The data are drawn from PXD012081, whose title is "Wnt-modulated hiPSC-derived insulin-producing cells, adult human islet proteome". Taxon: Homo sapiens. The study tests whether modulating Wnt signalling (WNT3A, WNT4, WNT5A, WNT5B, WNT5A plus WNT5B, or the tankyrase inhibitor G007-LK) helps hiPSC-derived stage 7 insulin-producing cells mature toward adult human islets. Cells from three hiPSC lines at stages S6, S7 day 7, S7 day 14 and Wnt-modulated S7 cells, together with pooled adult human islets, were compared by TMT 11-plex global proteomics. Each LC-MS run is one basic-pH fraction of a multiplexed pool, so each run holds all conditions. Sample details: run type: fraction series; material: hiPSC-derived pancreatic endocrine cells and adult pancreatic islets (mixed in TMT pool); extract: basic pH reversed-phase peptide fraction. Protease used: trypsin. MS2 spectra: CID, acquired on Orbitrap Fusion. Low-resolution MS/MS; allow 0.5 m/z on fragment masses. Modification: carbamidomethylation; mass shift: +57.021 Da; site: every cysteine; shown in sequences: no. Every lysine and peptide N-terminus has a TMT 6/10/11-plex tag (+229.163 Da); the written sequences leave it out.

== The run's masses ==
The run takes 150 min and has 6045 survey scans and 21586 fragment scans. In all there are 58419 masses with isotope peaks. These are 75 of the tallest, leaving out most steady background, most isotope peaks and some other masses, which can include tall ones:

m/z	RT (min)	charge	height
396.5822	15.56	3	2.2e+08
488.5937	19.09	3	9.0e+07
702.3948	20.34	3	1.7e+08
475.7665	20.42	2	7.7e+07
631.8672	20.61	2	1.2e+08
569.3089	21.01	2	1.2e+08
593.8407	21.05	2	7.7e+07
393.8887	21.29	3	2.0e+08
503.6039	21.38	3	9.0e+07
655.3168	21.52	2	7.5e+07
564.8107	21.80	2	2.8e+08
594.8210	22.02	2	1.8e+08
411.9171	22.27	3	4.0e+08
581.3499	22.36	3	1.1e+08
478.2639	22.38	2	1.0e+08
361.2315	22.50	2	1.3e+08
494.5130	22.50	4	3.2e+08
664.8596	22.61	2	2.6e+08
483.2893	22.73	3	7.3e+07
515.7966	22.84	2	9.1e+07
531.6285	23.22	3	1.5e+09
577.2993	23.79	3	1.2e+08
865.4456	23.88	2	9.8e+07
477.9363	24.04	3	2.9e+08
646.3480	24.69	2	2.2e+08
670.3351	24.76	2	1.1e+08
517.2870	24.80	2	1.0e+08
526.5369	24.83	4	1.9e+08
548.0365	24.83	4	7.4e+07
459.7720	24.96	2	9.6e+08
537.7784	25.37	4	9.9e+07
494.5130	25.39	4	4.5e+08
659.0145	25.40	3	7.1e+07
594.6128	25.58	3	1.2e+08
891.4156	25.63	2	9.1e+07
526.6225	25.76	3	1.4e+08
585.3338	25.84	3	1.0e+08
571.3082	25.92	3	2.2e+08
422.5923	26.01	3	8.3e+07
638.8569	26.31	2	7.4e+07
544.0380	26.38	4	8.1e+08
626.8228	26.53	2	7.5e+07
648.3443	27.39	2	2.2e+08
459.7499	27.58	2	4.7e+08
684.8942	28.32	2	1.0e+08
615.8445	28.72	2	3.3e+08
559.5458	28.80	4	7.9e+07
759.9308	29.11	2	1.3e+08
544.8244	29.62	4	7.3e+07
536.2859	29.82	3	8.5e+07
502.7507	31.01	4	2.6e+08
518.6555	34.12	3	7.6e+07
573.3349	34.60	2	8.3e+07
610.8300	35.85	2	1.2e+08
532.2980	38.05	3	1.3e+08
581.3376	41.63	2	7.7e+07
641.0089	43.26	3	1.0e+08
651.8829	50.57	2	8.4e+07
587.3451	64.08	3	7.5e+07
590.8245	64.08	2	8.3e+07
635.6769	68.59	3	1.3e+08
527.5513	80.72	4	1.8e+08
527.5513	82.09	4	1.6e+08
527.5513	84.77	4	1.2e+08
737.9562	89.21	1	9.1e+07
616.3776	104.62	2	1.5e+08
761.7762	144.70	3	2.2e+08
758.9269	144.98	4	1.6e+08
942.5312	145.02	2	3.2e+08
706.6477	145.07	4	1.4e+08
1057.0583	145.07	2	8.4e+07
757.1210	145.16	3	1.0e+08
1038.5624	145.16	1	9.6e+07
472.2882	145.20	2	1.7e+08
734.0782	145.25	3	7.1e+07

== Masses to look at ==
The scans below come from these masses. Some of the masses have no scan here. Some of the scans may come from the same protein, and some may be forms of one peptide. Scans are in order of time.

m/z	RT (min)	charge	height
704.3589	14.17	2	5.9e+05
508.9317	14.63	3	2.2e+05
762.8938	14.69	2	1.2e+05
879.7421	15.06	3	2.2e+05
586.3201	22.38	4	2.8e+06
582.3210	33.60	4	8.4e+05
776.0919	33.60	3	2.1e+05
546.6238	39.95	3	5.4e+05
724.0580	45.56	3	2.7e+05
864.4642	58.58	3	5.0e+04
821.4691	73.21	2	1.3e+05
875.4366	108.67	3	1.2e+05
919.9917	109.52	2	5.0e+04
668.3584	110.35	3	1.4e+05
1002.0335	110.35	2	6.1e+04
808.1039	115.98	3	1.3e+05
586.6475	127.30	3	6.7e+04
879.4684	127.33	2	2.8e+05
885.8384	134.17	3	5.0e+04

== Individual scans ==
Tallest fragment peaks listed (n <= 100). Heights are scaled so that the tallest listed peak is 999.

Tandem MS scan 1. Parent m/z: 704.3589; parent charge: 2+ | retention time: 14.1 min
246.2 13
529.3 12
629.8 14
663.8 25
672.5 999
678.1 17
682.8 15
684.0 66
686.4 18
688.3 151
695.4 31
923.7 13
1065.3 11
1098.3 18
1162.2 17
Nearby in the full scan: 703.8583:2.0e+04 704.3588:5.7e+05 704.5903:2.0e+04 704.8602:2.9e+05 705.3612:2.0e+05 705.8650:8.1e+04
Leading candidate: LGEQM[Oxidation]TQEAR
Reliability: 0.90
Protein: Peregrin (BRPF1, P55201)
Marked peaks: 529.3 [b3], 695.4 [p-H2O++]

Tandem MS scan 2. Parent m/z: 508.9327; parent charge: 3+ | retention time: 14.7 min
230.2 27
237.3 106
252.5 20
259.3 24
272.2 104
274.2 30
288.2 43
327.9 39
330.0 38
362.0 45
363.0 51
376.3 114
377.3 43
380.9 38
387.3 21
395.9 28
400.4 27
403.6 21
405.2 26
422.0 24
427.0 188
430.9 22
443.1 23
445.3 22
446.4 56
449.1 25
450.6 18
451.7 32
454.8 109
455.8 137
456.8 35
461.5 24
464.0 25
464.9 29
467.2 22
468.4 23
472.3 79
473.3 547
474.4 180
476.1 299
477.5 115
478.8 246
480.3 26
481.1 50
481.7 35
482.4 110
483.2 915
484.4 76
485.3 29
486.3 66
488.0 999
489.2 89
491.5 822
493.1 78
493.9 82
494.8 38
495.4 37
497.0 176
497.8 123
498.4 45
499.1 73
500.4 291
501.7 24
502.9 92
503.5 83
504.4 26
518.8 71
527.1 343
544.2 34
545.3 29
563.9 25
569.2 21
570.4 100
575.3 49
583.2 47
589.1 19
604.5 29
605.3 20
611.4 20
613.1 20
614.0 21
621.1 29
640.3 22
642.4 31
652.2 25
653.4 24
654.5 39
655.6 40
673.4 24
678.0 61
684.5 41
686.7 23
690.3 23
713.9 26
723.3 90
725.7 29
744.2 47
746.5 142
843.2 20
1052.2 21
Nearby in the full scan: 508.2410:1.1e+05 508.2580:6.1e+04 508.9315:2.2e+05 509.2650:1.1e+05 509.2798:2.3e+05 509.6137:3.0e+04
Leading candidate: M[Oxidation]M[Oxidation]QAEEAPK
Reliability: 0.99
Protein: Calcium-transporting ATPase type 2C member 1 (ATP2C1, P98194)
Marked peaks: 376.3 [y1], 473.3 [y2], 237.3 [y2++], 673.4 [y4], 652.2 [b3], 723.3 [b4], 427.0 [b5++], 491.5 [b6++], 527.1 [b7++], 482.4 [b6-H2O++], 502.9 [p-H2O+++], 474.4 [y2 isotope]

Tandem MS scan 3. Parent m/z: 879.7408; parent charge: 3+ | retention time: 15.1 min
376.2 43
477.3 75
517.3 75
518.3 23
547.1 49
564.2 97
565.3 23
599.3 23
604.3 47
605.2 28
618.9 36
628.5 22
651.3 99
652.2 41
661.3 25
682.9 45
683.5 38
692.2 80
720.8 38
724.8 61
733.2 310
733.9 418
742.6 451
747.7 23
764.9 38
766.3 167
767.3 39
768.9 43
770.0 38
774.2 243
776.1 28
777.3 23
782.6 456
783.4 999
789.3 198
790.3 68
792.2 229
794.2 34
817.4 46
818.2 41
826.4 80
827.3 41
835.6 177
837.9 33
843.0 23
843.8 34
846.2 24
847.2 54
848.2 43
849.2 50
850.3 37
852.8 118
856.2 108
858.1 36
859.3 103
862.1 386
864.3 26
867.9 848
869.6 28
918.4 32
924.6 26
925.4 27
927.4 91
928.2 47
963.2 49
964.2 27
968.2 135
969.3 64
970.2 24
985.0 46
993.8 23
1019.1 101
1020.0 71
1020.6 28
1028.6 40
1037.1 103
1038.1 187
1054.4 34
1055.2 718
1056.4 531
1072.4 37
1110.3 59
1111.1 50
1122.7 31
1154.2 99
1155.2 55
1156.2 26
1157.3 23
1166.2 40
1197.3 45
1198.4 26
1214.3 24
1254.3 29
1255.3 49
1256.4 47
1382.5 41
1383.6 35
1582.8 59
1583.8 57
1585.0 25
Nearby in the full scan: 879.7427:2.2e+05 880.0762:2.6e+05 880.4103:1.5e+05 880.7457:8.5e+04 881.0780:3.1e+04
Leading candidate: SSLSGQSSM[Oxidation]SGQTVSTTDSSTSNR
Reliability: 0.99
Protein: SAM and SH3 domain-containing protein 1 (SASH1, O94885)
Marked peaks: 564.2 [y5], 651.3 [y6], 766.3 [y7], 968.2 [y9], 720.8 [y14++], 837.9 [y16++], 517.3 [b3], 604.3 [b4], 661.3 [b5], 789.3 [b6], 1382.5 [b12], 742.6 [b13++], 1582.8 [b14], 792.2 [b14++], 835.6 [b15++], 993.8 [b18++], 547.1 [y5-NH3], 859.3 [b7-NH3], 733.2 [b13-H2O++], 782.6 [b14-H2O++], 927.4 [b17-H2O++], 692.2 [y13++ or b12++], 518.3 [b3 isotope], 565.3 [y5 isotope], 652.2 [y6 isotope], 767.3 [y7 isotope], 790.3 [b6 isotope], 969.3 [y9 isotope], 1583.8 [b14 isotope]

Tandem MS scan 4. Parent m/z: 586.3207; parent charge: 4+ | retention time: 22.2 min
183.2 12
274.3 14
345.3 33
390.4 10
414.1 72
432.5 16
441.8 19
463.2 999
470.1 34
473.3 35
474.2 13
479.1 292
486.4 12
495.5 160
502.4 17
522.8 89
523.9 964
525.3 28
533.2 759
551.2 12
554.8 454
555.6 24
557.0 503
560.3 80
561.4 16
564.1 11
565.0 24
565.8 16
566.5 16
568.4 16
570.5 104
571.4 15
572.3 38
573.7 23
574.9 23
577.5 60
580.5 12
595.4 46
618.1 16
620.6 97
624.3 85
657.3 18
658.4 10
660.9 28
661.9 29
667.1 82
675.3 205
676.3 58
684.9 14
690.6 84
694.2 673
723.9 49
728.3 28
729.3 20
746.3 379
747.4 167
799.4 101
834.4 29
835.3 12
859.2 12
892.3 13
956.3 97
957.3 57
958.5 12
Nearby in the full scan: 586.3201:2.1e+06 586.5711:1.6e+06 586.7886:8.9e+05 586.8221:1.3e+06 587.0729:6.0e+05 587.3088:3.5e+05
Leading candidate: RRQEQIQAM[Oxidation]PLADSQAVR
Reliability: 0.99
Protein: Plectin (PLEC, Q15149)
Marked peaks: 345.3 [y3], 473.3 [y4], 560.3 [y5], 675.3 [y6], 746.3 [y7], 956.3 [y9], 479.1 [y9++], 799.4 [b4], 620.6 [b8++], 694.2 [b9++], 463.2 [b9+++], 495.5 [b10+++], 533.2 [b11+++], 834.4 [b12++], 557.0 [b12+++], 624.3 [b14+++], 690.6 [b16+++], 728.3 [y7-H2O], 525.3 [b2-NH3], 474.2 [y4 isotope], 561.4 [y5 isotope], 676.3 [y6 isotope], 747.4 [y7 isotope], 957.3 [y9 isotope]

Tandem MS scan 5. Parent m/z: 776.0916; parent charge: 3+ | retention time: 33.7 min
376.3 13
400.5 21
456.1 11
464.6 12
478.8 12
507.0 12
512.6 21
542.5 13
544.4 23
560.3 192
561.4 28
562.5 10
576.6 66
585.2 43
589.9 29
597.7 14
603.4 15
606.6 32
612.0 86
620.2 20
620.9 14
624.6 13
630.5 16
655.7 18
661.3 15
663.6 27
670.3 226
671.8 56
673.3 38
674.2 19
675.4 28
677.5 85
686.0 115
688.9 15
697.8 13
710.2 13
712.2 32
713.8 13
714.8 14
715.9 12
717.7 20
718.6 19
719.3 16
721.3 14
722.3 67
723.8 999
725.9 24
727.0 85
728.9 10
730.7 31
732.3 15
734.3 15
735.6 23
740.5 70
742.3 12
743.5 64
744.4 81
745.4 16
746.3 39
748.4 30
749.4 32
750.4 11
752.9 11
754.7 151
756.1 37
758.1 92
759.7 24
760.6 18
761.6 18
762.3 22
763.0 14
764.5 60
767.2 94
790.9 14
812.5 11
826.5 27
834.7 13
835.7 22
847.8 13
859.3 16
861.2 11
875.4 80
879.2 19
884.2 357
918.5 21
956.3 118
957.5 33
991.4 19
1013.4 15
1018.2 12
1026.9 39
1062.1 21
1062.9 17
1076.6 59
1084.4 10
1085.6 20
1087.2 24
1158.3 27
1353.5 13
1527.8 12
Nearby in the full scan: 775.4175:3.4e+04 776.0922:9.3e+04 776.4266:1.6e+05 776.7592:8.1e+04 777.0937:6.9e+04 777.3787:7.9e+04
Compared with scan 4, this peptide measures about 16.00 Da lighter. Recurring here: scan 4's y5, y6, y7 and y9. Shifted by that mass, divided by the ion's charge: scan 4's b9++ to 686.0, b12++ to 826.5.
Leading candidate: RRQEQIQAMPLADSQAVR
Reliability: 0.99
Protein: Plectin (PLEC, Q15149)
Marked peaks: 560.3 [y5], 675.4 [y6], 746.3 [y7], 956.3 [y9], 544.4 [y10++], 764.5 [y14++], 670.3 [b3], 686.0 [b9++], 826.5 [b12++], 884.2 [b13++], 1026.9 [b16++], 1076.6 [b17++], 918.5 [b14-H2O++], 561.4 [y5 isotope]

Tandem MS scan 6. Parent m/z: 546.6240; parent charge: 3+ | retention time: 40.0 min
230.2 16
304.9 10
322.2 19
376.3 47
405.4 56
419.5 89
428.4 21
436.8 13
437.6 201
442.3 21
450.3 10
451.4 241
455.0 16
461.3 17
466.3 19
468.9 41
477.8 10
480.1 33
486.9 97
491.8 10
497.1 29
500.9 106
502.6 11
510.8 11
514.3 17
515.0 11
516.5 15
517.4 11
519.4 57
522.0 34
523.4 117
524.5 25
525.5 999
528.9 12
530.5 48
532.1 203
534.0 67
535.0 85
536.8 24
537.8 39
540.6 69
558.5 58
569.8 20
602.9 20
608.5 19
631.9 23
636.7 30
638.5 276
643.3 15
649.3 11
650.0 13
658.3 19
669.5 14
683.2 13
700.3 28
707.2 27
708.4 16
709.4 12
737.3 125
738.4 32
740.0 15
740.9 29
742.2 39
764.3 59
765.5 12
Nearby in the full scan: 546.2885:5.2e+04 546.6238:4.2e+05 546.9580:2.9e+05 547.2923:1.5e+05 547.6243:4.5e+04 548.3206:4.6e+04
Leading candidate: ACM[Oxidation]VGHVDFK
Reliability: 0.99
Protein: Dual E2 ubiquitin-conjugating enzyme/E3 ubiquitin-protein ligase BIRC6 (BIRC6, Q9NR09)
Marked peaks: 376.3 [y1], 523.4 [y2], 638.5 [y3], 737.3 [y4], 437.6 [y5++], 764.3 [b5], 451.4 [b6++], 500.9 [b7++], 558.5 [b8++], 631.9 [b9++], 524.5 [y2 isotope], 738.4 [y4 isotope], 765.5 [b5 isotope]

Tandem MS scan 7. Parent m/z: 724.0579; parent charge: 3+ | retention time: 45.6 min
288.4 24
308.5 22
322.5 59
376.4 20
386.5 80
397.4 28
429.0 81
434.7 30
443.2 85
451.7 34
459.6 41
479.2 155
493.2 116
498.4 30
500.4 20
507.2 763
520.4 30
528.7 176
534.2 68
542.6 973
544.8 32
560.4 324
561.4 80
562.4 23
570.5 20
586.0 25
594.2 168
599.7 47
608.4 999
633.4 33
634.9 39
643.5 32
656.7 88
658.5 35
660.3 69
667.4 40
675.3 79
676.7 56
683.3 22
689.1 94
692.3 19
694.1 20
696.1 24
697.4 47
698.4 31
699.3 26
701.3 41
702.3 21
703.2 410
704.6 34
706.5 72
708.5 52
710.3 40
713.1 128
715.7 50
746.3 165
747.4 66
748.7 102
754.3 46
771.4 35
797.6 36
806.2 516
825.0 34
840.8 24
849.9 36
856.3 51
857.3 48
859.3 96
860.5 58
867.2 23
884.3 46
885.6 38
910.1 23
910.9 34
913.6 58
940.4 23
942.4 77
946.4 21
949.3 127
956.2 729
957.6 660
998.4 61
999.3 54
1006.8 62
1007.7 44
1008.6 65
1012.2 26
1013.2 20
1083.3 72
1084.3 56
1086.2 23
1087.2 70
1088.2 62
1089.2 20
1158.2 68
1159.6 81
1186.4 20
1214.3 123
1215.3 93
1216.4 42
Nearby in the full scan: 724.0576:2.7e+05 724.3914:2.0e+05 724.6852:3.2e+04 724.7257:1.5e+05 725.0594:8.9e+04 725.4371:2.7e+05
Relative to scan 5, the neutral mass is about 156.10 Da lighter. The peaks in common include scan 5's y5, y6, y7 and y9. Moved by the same mass, divided by the ion's charge: that scan's b12++ to 748.7 (b11++ here), b13++ to 806.2 (b12++ here), b16++ to 949.3 (b15++ here).
Leading candidate: RQEQIQAMPLADSQAVR
Reliability: 0.99
Protein: Plectin (PLEC, Q15149)
Marked peaks: 560.4 [y5], 675.3 [y6], 746.3 [y7], 859.3 [y8], 956.2 [y9], 479.2 [y9++], 771.4 [b4], 386.5 [b4++], 443.2 [b5++], 507.2 [b6++], 542.6 [b7++], 1214.3 [b8], 656.7 [b9++], 713.1 [b10++], 748.7 [b11++], 806.2 [b12++], 949.3 [b15++], 561.4 [y5 isotope], 747.4 [y7 isotope], 860.5 [y8 isotope], 1215.3 [b8 isotope]

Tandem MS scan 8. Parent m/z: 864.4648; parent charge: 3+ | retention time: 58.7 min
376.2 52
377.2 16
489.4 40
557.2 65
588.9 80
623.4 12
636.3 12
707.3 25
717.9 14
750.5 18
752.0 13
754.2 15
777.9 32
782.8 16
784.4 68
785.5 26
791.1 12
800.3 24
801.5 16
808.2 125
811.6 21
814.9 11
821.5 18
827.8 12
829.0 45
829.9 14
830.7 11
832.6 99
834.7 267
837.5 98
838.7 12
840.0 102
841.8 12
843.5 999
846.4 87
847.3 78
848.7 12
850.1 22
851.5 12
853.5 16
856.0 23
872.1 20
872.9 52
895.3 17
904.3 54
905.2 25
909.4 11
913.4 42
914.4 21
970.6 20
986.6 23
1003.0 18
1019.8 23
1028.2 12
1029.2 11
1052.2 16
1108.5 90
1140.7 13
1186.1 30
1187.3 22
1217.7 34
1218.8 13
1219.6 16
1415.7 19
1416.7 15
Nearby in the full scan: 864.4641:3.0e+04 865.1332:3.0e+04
Leading candidate: M[Oxidation]PTKEDEEEDEPVVIK
Reliability: 0.99
Protein: Targeting protein for Xklp2 (TPX2, Q9ULW0)
Marked peaks: 376.2 [y1], 489.4 [y2], 784.4 [y5], 913.4 [y6], 588.9 [b6++], 840.0 [b10++], 904.3 [b11++], 557.2 [b3-H2O], 1108.5 [b15++ or y15++], 785.5 [y5 isotope], 914.4 [y6 isotope]

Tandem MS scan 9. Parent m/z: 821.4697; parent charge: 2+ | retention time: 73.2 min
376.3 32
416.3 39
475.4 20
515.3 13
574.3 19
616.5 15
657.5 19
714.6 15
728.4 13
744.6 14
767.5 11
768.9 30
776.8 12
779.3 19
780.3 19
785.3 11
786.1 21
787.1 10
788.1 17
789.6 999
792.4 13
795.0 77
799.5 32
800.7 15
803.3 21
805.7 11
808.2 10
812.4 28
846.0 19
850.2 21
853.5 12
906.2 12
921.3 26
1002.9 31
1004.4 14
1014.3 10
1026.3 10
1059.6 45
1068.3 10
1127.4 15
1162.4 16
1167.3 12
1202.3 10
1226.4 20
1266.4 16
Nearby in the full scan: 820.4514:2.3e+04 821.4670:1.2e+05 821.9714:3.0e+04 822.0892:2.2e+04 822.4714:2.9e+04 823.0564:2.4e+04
Leading candidate: ADVTYAAM[Oxidation]VVK
Reliability: 0.90
Protein: Alpha-L-iduronidase (IDUA, P35475)
Marked peaks: 376.3 [y1], 475.4 [y2], 1226.4 [y9], 416.3 [b2], 850.2 [b6], 921.3 [b7], 812.4 [p-H2O++]

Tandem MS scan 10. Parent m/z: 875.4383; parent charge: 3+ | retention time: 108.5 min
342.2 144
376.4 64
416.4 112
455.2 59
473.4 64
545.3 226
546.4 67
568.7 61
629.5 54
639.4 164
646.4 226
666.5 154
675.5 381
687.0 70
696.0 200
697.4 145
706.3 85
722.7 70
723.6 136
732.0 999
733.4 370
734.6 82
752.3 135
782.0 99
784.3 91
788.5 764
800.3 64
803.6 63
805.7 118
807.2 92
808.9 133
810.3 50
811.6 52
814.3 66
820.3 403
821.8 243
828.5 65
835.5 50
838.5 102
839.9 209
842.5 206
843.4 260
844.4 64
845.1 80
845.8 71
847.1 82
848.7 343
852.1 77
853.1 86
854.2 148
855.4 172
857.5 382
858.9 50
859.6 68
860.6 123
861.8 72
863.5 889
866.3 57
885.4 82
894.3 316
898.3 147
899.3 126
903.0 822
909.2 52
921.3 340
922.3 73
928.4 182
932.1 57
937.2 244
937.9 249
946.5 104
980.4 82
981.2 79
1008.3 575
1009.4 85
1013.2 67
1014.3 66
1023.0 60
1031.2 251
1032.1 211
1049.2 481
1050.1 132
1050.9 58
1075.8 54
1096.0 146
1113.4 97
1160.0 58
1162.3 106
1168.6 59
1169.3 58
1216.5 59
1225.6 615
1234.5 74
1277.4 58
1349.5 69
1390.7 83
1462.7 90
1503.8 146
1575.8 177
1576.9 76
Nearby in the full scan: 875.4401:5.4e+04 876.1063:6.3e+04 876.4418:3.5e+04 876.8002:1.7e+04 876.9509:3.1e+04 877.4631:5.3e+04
Leading candidate: M[Oxidation]LSETSNPEDLIQTSSTEQLR
Reliability: 0.99
Protein: Dual E2 ubiquitin-conjugating enzyme/E3 ubiquitin-protein ligase BIRC6 (BIRC6, Q9NR09)
Marked peaks: 416.4 [y3], 545.3 [y4], 646.4 [y5], 733.4 [y6], 820.3 [y7], 921.3 [y8], 1049.2 [y9], 1162.3 [y10], 1390.7 [y12], 696.0 [y12++], 808.9 [y14++], 706.3 [b4], 807.2 [b5], 894.3 [b6], 1008.3 [b7], 1234.5 [b9], 1349.5 [b10], 675.5 [b10++], 1462.7 [b11], 732.0 [b11++], 1575.8 [b12], 788.5 [b12++], 903.0 [b14++], 946.5 [b15++], 1225.6 [b20++], 722.7 [b11-H2O++], 843.4 [b13-H2O++], 1096.0 [b18-H2O++], 1160.0 [b19-H2O++], 980.4 [a7], 546.4 [y4 isotope], 734.6 [y6 isotope], 922.3 [y8 isotope], 1009.4 [b7 isotope], 1050.1 [y9 isotope], 1576.9 [b12 isotope]

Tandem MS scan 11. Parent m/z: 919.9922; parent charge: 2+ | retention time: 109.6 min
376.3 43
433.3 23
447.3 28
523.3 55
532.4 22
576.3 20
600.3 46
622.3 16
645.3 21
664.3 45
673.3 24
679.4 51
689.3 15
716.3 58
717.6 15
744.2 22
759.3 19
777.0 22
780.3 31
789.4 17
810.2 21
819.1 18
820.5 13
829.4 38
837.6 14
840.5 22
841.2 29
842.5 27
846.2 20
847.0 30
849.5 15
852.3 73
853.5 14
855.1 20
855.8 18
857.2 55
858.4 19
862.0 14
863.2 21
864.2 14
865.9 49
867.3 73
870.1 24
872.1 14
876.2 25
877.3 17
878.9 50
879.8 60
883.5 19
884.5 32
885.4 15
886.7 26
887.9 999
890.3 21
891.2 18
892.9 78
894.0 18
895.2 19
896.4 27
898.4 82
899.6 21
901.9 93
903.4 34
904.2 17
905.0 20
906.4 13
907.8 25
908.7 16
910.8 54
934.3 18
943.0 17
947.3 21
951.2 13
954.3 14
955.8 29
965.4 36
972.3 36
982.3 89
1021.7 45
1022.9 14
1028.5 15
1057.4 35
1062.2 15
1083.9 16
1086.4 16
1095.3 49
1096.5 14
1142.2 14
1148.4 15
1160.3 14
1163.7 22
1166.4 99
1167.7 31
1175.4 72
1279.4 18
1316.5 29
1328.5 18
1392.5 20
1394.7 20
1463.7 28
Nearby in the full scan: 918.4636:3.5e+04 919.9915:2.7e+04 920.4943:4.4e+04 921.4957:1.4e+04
Leading candidate: AM[Oxidation]TDLQNMLEAK
Reliability: 0.99
Protein: Golgin subfamily A member 3 (GOLGA3, Q08378)
Marked peaks: 376.3 [y1], 447.3 [y2], 576.3 [y3], 664.3 [b4], 1392.5 [b10], 1463.7 [b11]

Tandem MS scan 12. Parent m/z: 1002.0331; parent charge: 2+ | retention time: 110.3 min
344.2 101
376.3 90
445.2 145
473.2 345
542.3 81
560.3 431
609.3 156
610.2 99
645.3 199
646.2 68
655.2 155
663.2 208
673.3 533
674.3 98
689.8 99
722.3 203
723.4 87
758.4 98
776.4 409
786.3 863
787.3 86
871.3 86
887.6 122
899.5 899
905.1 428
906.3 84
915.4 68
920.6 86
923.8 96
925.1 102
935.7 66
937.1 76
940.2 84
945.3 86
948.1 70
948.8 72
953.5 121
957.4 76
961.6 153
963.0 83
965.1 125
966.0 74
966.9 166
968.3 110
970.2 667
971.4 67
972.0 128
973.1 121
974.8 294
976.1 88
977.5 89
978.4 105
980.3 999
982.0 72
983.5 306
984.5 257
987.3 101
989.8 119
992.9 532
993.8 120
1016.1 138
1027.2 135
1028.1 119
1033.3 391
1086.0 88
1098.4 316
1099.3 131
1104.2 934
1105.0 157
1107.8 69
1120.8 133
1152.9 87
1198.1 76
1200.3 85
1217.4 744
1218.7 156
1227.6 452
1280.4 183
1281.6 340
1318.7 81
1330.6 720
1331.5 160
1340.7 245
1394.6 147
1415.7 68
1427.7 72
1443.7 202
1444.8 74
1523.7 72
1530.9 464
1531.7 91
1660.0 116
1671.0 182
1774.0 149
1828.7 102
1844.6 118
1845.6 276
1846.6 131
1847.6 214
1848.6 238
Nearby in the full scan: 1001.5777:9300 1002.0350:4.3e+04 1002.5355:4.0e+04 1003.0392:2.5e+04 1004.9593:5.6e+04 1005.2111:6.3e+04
Leading candidate: NESILLAQEISNEASR
Reliability: 0.99
Protein: Ubiquitin carboxyl-terminal hydrolase 9Y (USP9Y, O00507)
Marked peaks: 663.2 [y6], 776.4 [y7], 905.1 [y8], 1033.3 [y9], 1104.2 [y10], 1217.4 [y11], 609.3 [y11++], 1330.6 [y12], 1443.7 [y13], 722.3 [y13++], 1530.9 [y14], 344.2 [b1], 473.2 [b2], 560.3 [b3], 673.3 [b4], 786.3 [b5], 899.5 [b6], 970.2 [b7], 1098.4 [b8], 1227.6 [b9], 1340.7 [b10], 1427.7 [b11], 1828.7 [b15], 542.3 [b3-H2O], 655.2 [b4-H2O], 953.5 [b7-NH3], 1523.7 [b12-H2O], 445.2 [a2], 758.4 [a5], 871.3 [a6], 992.9 [p-H2O++], 674.3 [b4 isotope], 787.3 [b5 isotope], 1099.3 [b8 isotope], 1105.0 [y10 isotope], 1331.5 [y12 isotope], 1444.8 [y13 isotope], 1531.7 [y14 isotope]

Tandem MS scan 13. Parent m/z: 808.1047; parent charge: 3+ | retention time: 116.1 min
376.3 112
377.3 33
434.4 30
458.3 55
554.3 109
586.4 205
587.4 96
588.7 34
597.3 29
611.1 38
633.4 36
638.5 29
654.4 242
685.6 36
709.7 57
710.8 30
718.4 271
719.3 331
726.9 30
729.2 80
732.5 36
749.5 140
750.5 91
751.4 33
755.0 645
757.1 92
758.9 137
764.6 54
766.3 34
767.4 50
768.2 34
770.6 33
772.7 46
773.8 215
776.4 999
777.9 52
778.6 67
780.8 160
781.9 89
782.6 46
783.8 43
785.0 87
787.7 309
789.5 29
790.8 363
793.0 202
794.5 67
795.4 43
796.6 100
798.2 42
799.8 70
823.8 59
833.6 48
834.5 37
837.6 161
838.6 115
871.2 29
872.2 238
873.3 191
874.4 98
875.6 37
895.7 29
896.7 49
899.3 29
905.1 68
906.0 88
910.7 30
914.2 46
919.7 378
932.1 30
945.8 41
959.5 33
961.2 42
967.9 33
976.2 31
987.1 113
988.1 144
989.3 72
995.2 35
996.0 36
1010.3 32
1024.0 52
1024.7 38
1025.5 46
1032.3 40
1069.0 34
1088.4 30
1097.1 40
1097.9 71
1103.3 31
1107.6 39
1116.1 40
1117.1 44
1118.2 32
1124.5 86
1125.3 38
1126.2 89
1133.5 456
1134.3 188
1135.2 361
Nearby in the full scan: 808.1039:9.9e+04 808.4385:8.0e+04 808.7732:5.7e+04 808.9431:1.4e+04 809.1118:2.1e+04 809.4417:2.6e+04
Leading candidate: GFYCN[Deamidated]DESIKYPLK
Reliability: 0.90
Protein: Phospholipid phosphatase 3 (PLPP3, O14495)
Marked peaks: 376.3 [y1], 586.4 [y3], 749.5 [y4], 718.4 [y8++], 776.4 [y9++], 434.4 [b2], 597.3 [b3], 872.2 [b5], 837.6 [b10++], 377.3 [y1 isotope], 587.4 [y3 isotope]

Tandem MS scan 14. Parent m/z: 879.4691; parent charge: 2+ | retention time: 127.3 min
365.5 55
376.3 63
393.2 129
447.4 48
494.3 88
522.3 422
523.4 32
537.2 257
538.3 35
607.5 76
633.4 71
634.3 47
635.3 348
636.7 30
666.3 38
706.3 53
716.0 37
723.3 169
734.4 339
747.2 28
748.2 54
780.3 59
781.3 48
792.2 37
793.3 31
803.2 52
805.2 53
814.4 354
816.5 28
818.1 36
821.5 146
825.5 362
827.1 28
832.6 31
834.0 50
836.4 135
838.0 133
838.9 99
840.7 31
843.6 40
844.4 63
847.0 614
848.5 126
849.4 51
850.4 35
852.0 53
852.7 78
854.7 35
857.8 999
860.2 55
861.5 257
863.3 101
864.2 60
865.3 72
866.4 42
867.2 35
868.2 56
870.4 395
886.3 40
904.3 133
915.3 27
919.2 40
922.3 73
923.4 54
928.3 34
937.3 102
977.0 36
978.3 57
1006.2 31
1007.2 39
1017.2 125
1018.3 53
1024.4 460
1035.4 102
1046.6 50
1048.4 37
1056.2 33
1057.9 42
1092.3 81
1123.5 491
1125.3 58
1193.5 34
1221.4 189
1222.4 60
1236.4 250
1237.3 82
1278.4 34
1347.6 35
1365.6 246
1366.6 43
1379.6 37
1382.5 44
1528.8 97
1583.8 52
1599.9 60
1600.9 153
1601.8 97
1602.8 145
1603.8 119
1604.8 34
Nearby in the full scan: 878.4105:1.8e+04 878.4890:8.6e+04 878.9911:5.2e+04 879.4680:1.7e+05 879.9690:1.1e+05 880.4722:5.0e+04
Leading candidate: YEIVSTLGEGTFGR
Reliability: 0.99
Protein: Dual specificity protein kinase CLK2 (CLK2, P49760)
Marked peaks: 537.2 [y5], 666.3 [y6], 723.3 [y7], 836.4 [y8], 937.3 [y9], 1024.4 [y10], 1123.5 [y11], 1365.6 [y13], 393.2 [b1], 522.3 [b2], 635.3 [b3], 734.4 [b4], 821.5 [b5], 1035.4 [b7], 1379.6 [b11], 1583.8 [b13], 494.3 [a2], 870.4 [p-H2O++], 523.4 [b2 isotope], 538.3 [y5 isotope], 1366.6 [y13 isotope]

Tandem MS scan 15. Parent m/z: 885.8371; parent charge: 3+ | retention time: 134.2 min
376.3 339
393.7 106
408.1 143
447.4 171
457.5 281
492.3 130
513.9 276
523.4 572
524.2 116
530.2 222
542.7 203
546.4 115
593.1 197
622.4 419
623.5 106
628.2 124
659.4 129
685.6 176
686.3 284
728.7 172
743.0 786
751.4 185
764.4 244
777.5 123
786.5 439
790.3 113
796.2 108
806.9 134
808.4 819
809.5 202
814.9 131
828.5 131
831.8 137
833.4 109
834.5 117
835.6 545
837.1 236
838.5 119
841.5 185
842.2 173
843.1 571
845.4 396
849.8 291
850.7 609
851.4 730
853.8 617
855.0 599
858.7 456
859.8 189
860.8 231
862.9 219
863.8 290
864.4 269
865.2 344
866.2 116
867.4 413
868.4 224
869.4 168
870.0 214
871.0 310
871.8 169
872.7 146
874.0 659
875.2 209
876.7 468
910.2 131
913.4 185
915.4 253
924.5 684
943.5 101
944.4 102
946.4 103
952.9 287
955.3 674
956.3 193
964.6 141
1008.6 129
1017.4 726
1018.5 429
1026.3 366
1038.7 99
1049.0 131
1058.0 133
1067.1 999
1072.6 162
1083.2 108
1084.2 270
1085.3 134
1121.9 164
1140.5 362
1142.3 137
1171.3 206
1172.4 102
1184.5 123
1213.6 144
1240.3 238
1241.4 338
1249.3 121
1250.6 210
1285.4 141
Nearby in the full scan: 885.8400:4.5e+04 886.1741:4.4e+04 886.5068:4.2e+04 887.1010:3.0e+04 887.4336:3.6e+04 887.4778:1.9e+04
Leading candidate: AKGVVIGTGENSEFGEVFK
Reliability: 0.99
Protein: Calcium-transporting ATPase type 2C member 1 (ATP2C1, P98194)
Marked peaks: 376.3 [y1], 523.4 [y2], 622.4 [y3], 751.4 [y4], 808.4 [y5], 955.3 [y6], 871.8 [y14++], 513.9 [b6++], 743.0 [b11++], 786.5 [b12++], 851.4 [b13++], 924.5 [b14++], 952.9 [b15++], 1017.4 [b16++], 1067.1 [b17++], 1140.5 [b18++], 1008.6 [b6-H2O or b16-H2O++], 524.2 [y2 isotope], 623.5 [y3 isotope], 809.5 [y5 isotope], 956.3 [y6 isotope]

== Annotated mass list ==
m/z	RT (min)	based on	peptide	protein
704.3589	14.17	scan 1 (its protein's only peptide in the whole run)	LGEQM[Oxidation]TQEAR	BRPF1 (rests on one peptide)
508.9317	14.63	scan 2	M[Oxidation]M[Oxidation]QAEEAPK	ATP2C1
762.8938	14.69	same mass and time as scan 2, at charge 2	M[Oxidation]M[Oxidation]QAEEAPK	ATP2C1
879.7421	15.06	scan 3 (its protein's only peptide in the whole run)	SSLSGQSSM[Oxidation]SGQTVSTTDSSTSNR	SASH1 (rests on one peptide)
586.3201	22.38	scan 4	RRQEQIQAM[Oxidation]PLADSQAVR	PLEC
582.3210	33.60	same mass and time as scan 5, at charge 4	RRQEQIQAMPLADSQAVR	PLEC
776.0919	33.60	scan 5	RRQEQIQAMPLADSQAVR	PLEC
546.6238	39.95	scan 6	ACM[Oxidation]VGHVDFK	BIRC6
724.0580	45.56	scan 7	RQEQIQAMPLADSQAVR	PLEC
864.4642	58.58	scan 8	M[Oxidation]PTKEDEEEDEPVVIK	TPX2
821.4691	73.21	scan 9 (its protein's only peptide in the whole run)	ADVTYAAM[Oxidation]VVK	IDUA (rests on one peptide)
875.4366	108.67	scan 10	M[Oxidation]LSETSNPEDLIQTSSTEQLR	BIRC6
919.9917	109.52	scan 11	AM[Oxidation]TDLQNMLEAK	GOLGA3
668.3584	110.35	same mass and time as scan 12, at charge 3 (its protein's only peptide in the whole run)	NESILLAQEISNEASR	USP9Y (rests on one peptide)
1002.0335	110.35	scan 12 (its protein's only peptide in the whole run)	NESILLAQEISNEASR	USP9Y (rests on one peptide)
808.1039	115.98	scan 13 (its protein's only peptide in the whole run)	GFYCN[Deamidated]DESIKYPLK	PLPP3 (rests on one peptide)
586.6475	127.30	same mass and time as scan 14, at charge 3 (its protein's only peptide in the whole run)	YEIVSTLGEGTFGR	CLK2 (rests on one peptide)
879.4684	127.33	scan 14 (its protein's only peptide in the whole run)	YEIVSTLGEGTFGR	CLK2 (rests on one peptide)
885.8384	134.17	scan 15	AKGVVIGTGENSEFGEVFK	ATP2C1

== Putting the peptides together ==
- Scans 2 and 15: 2 peptides of Calcium-transporting ATPase type 2C member 1 (ATP2C1, P98194). These scans cover residues 228-255 of its 919 residues.
- Scans 4, 5 and 7: 2 peptides of Plectin (PLEC, Q15149). These scans cover residues 1365-1382 of its 4684 residues.
- Scans 6 and 10: 2 peptides of Dual E2 ubiquitin-conjugating enzyme/E3 ubiquitin-protein ligase BIRC6 (BIRC6, Q9NR09). These scans cover residues 1098-1107 and 2004-2024 of its 4857 residues.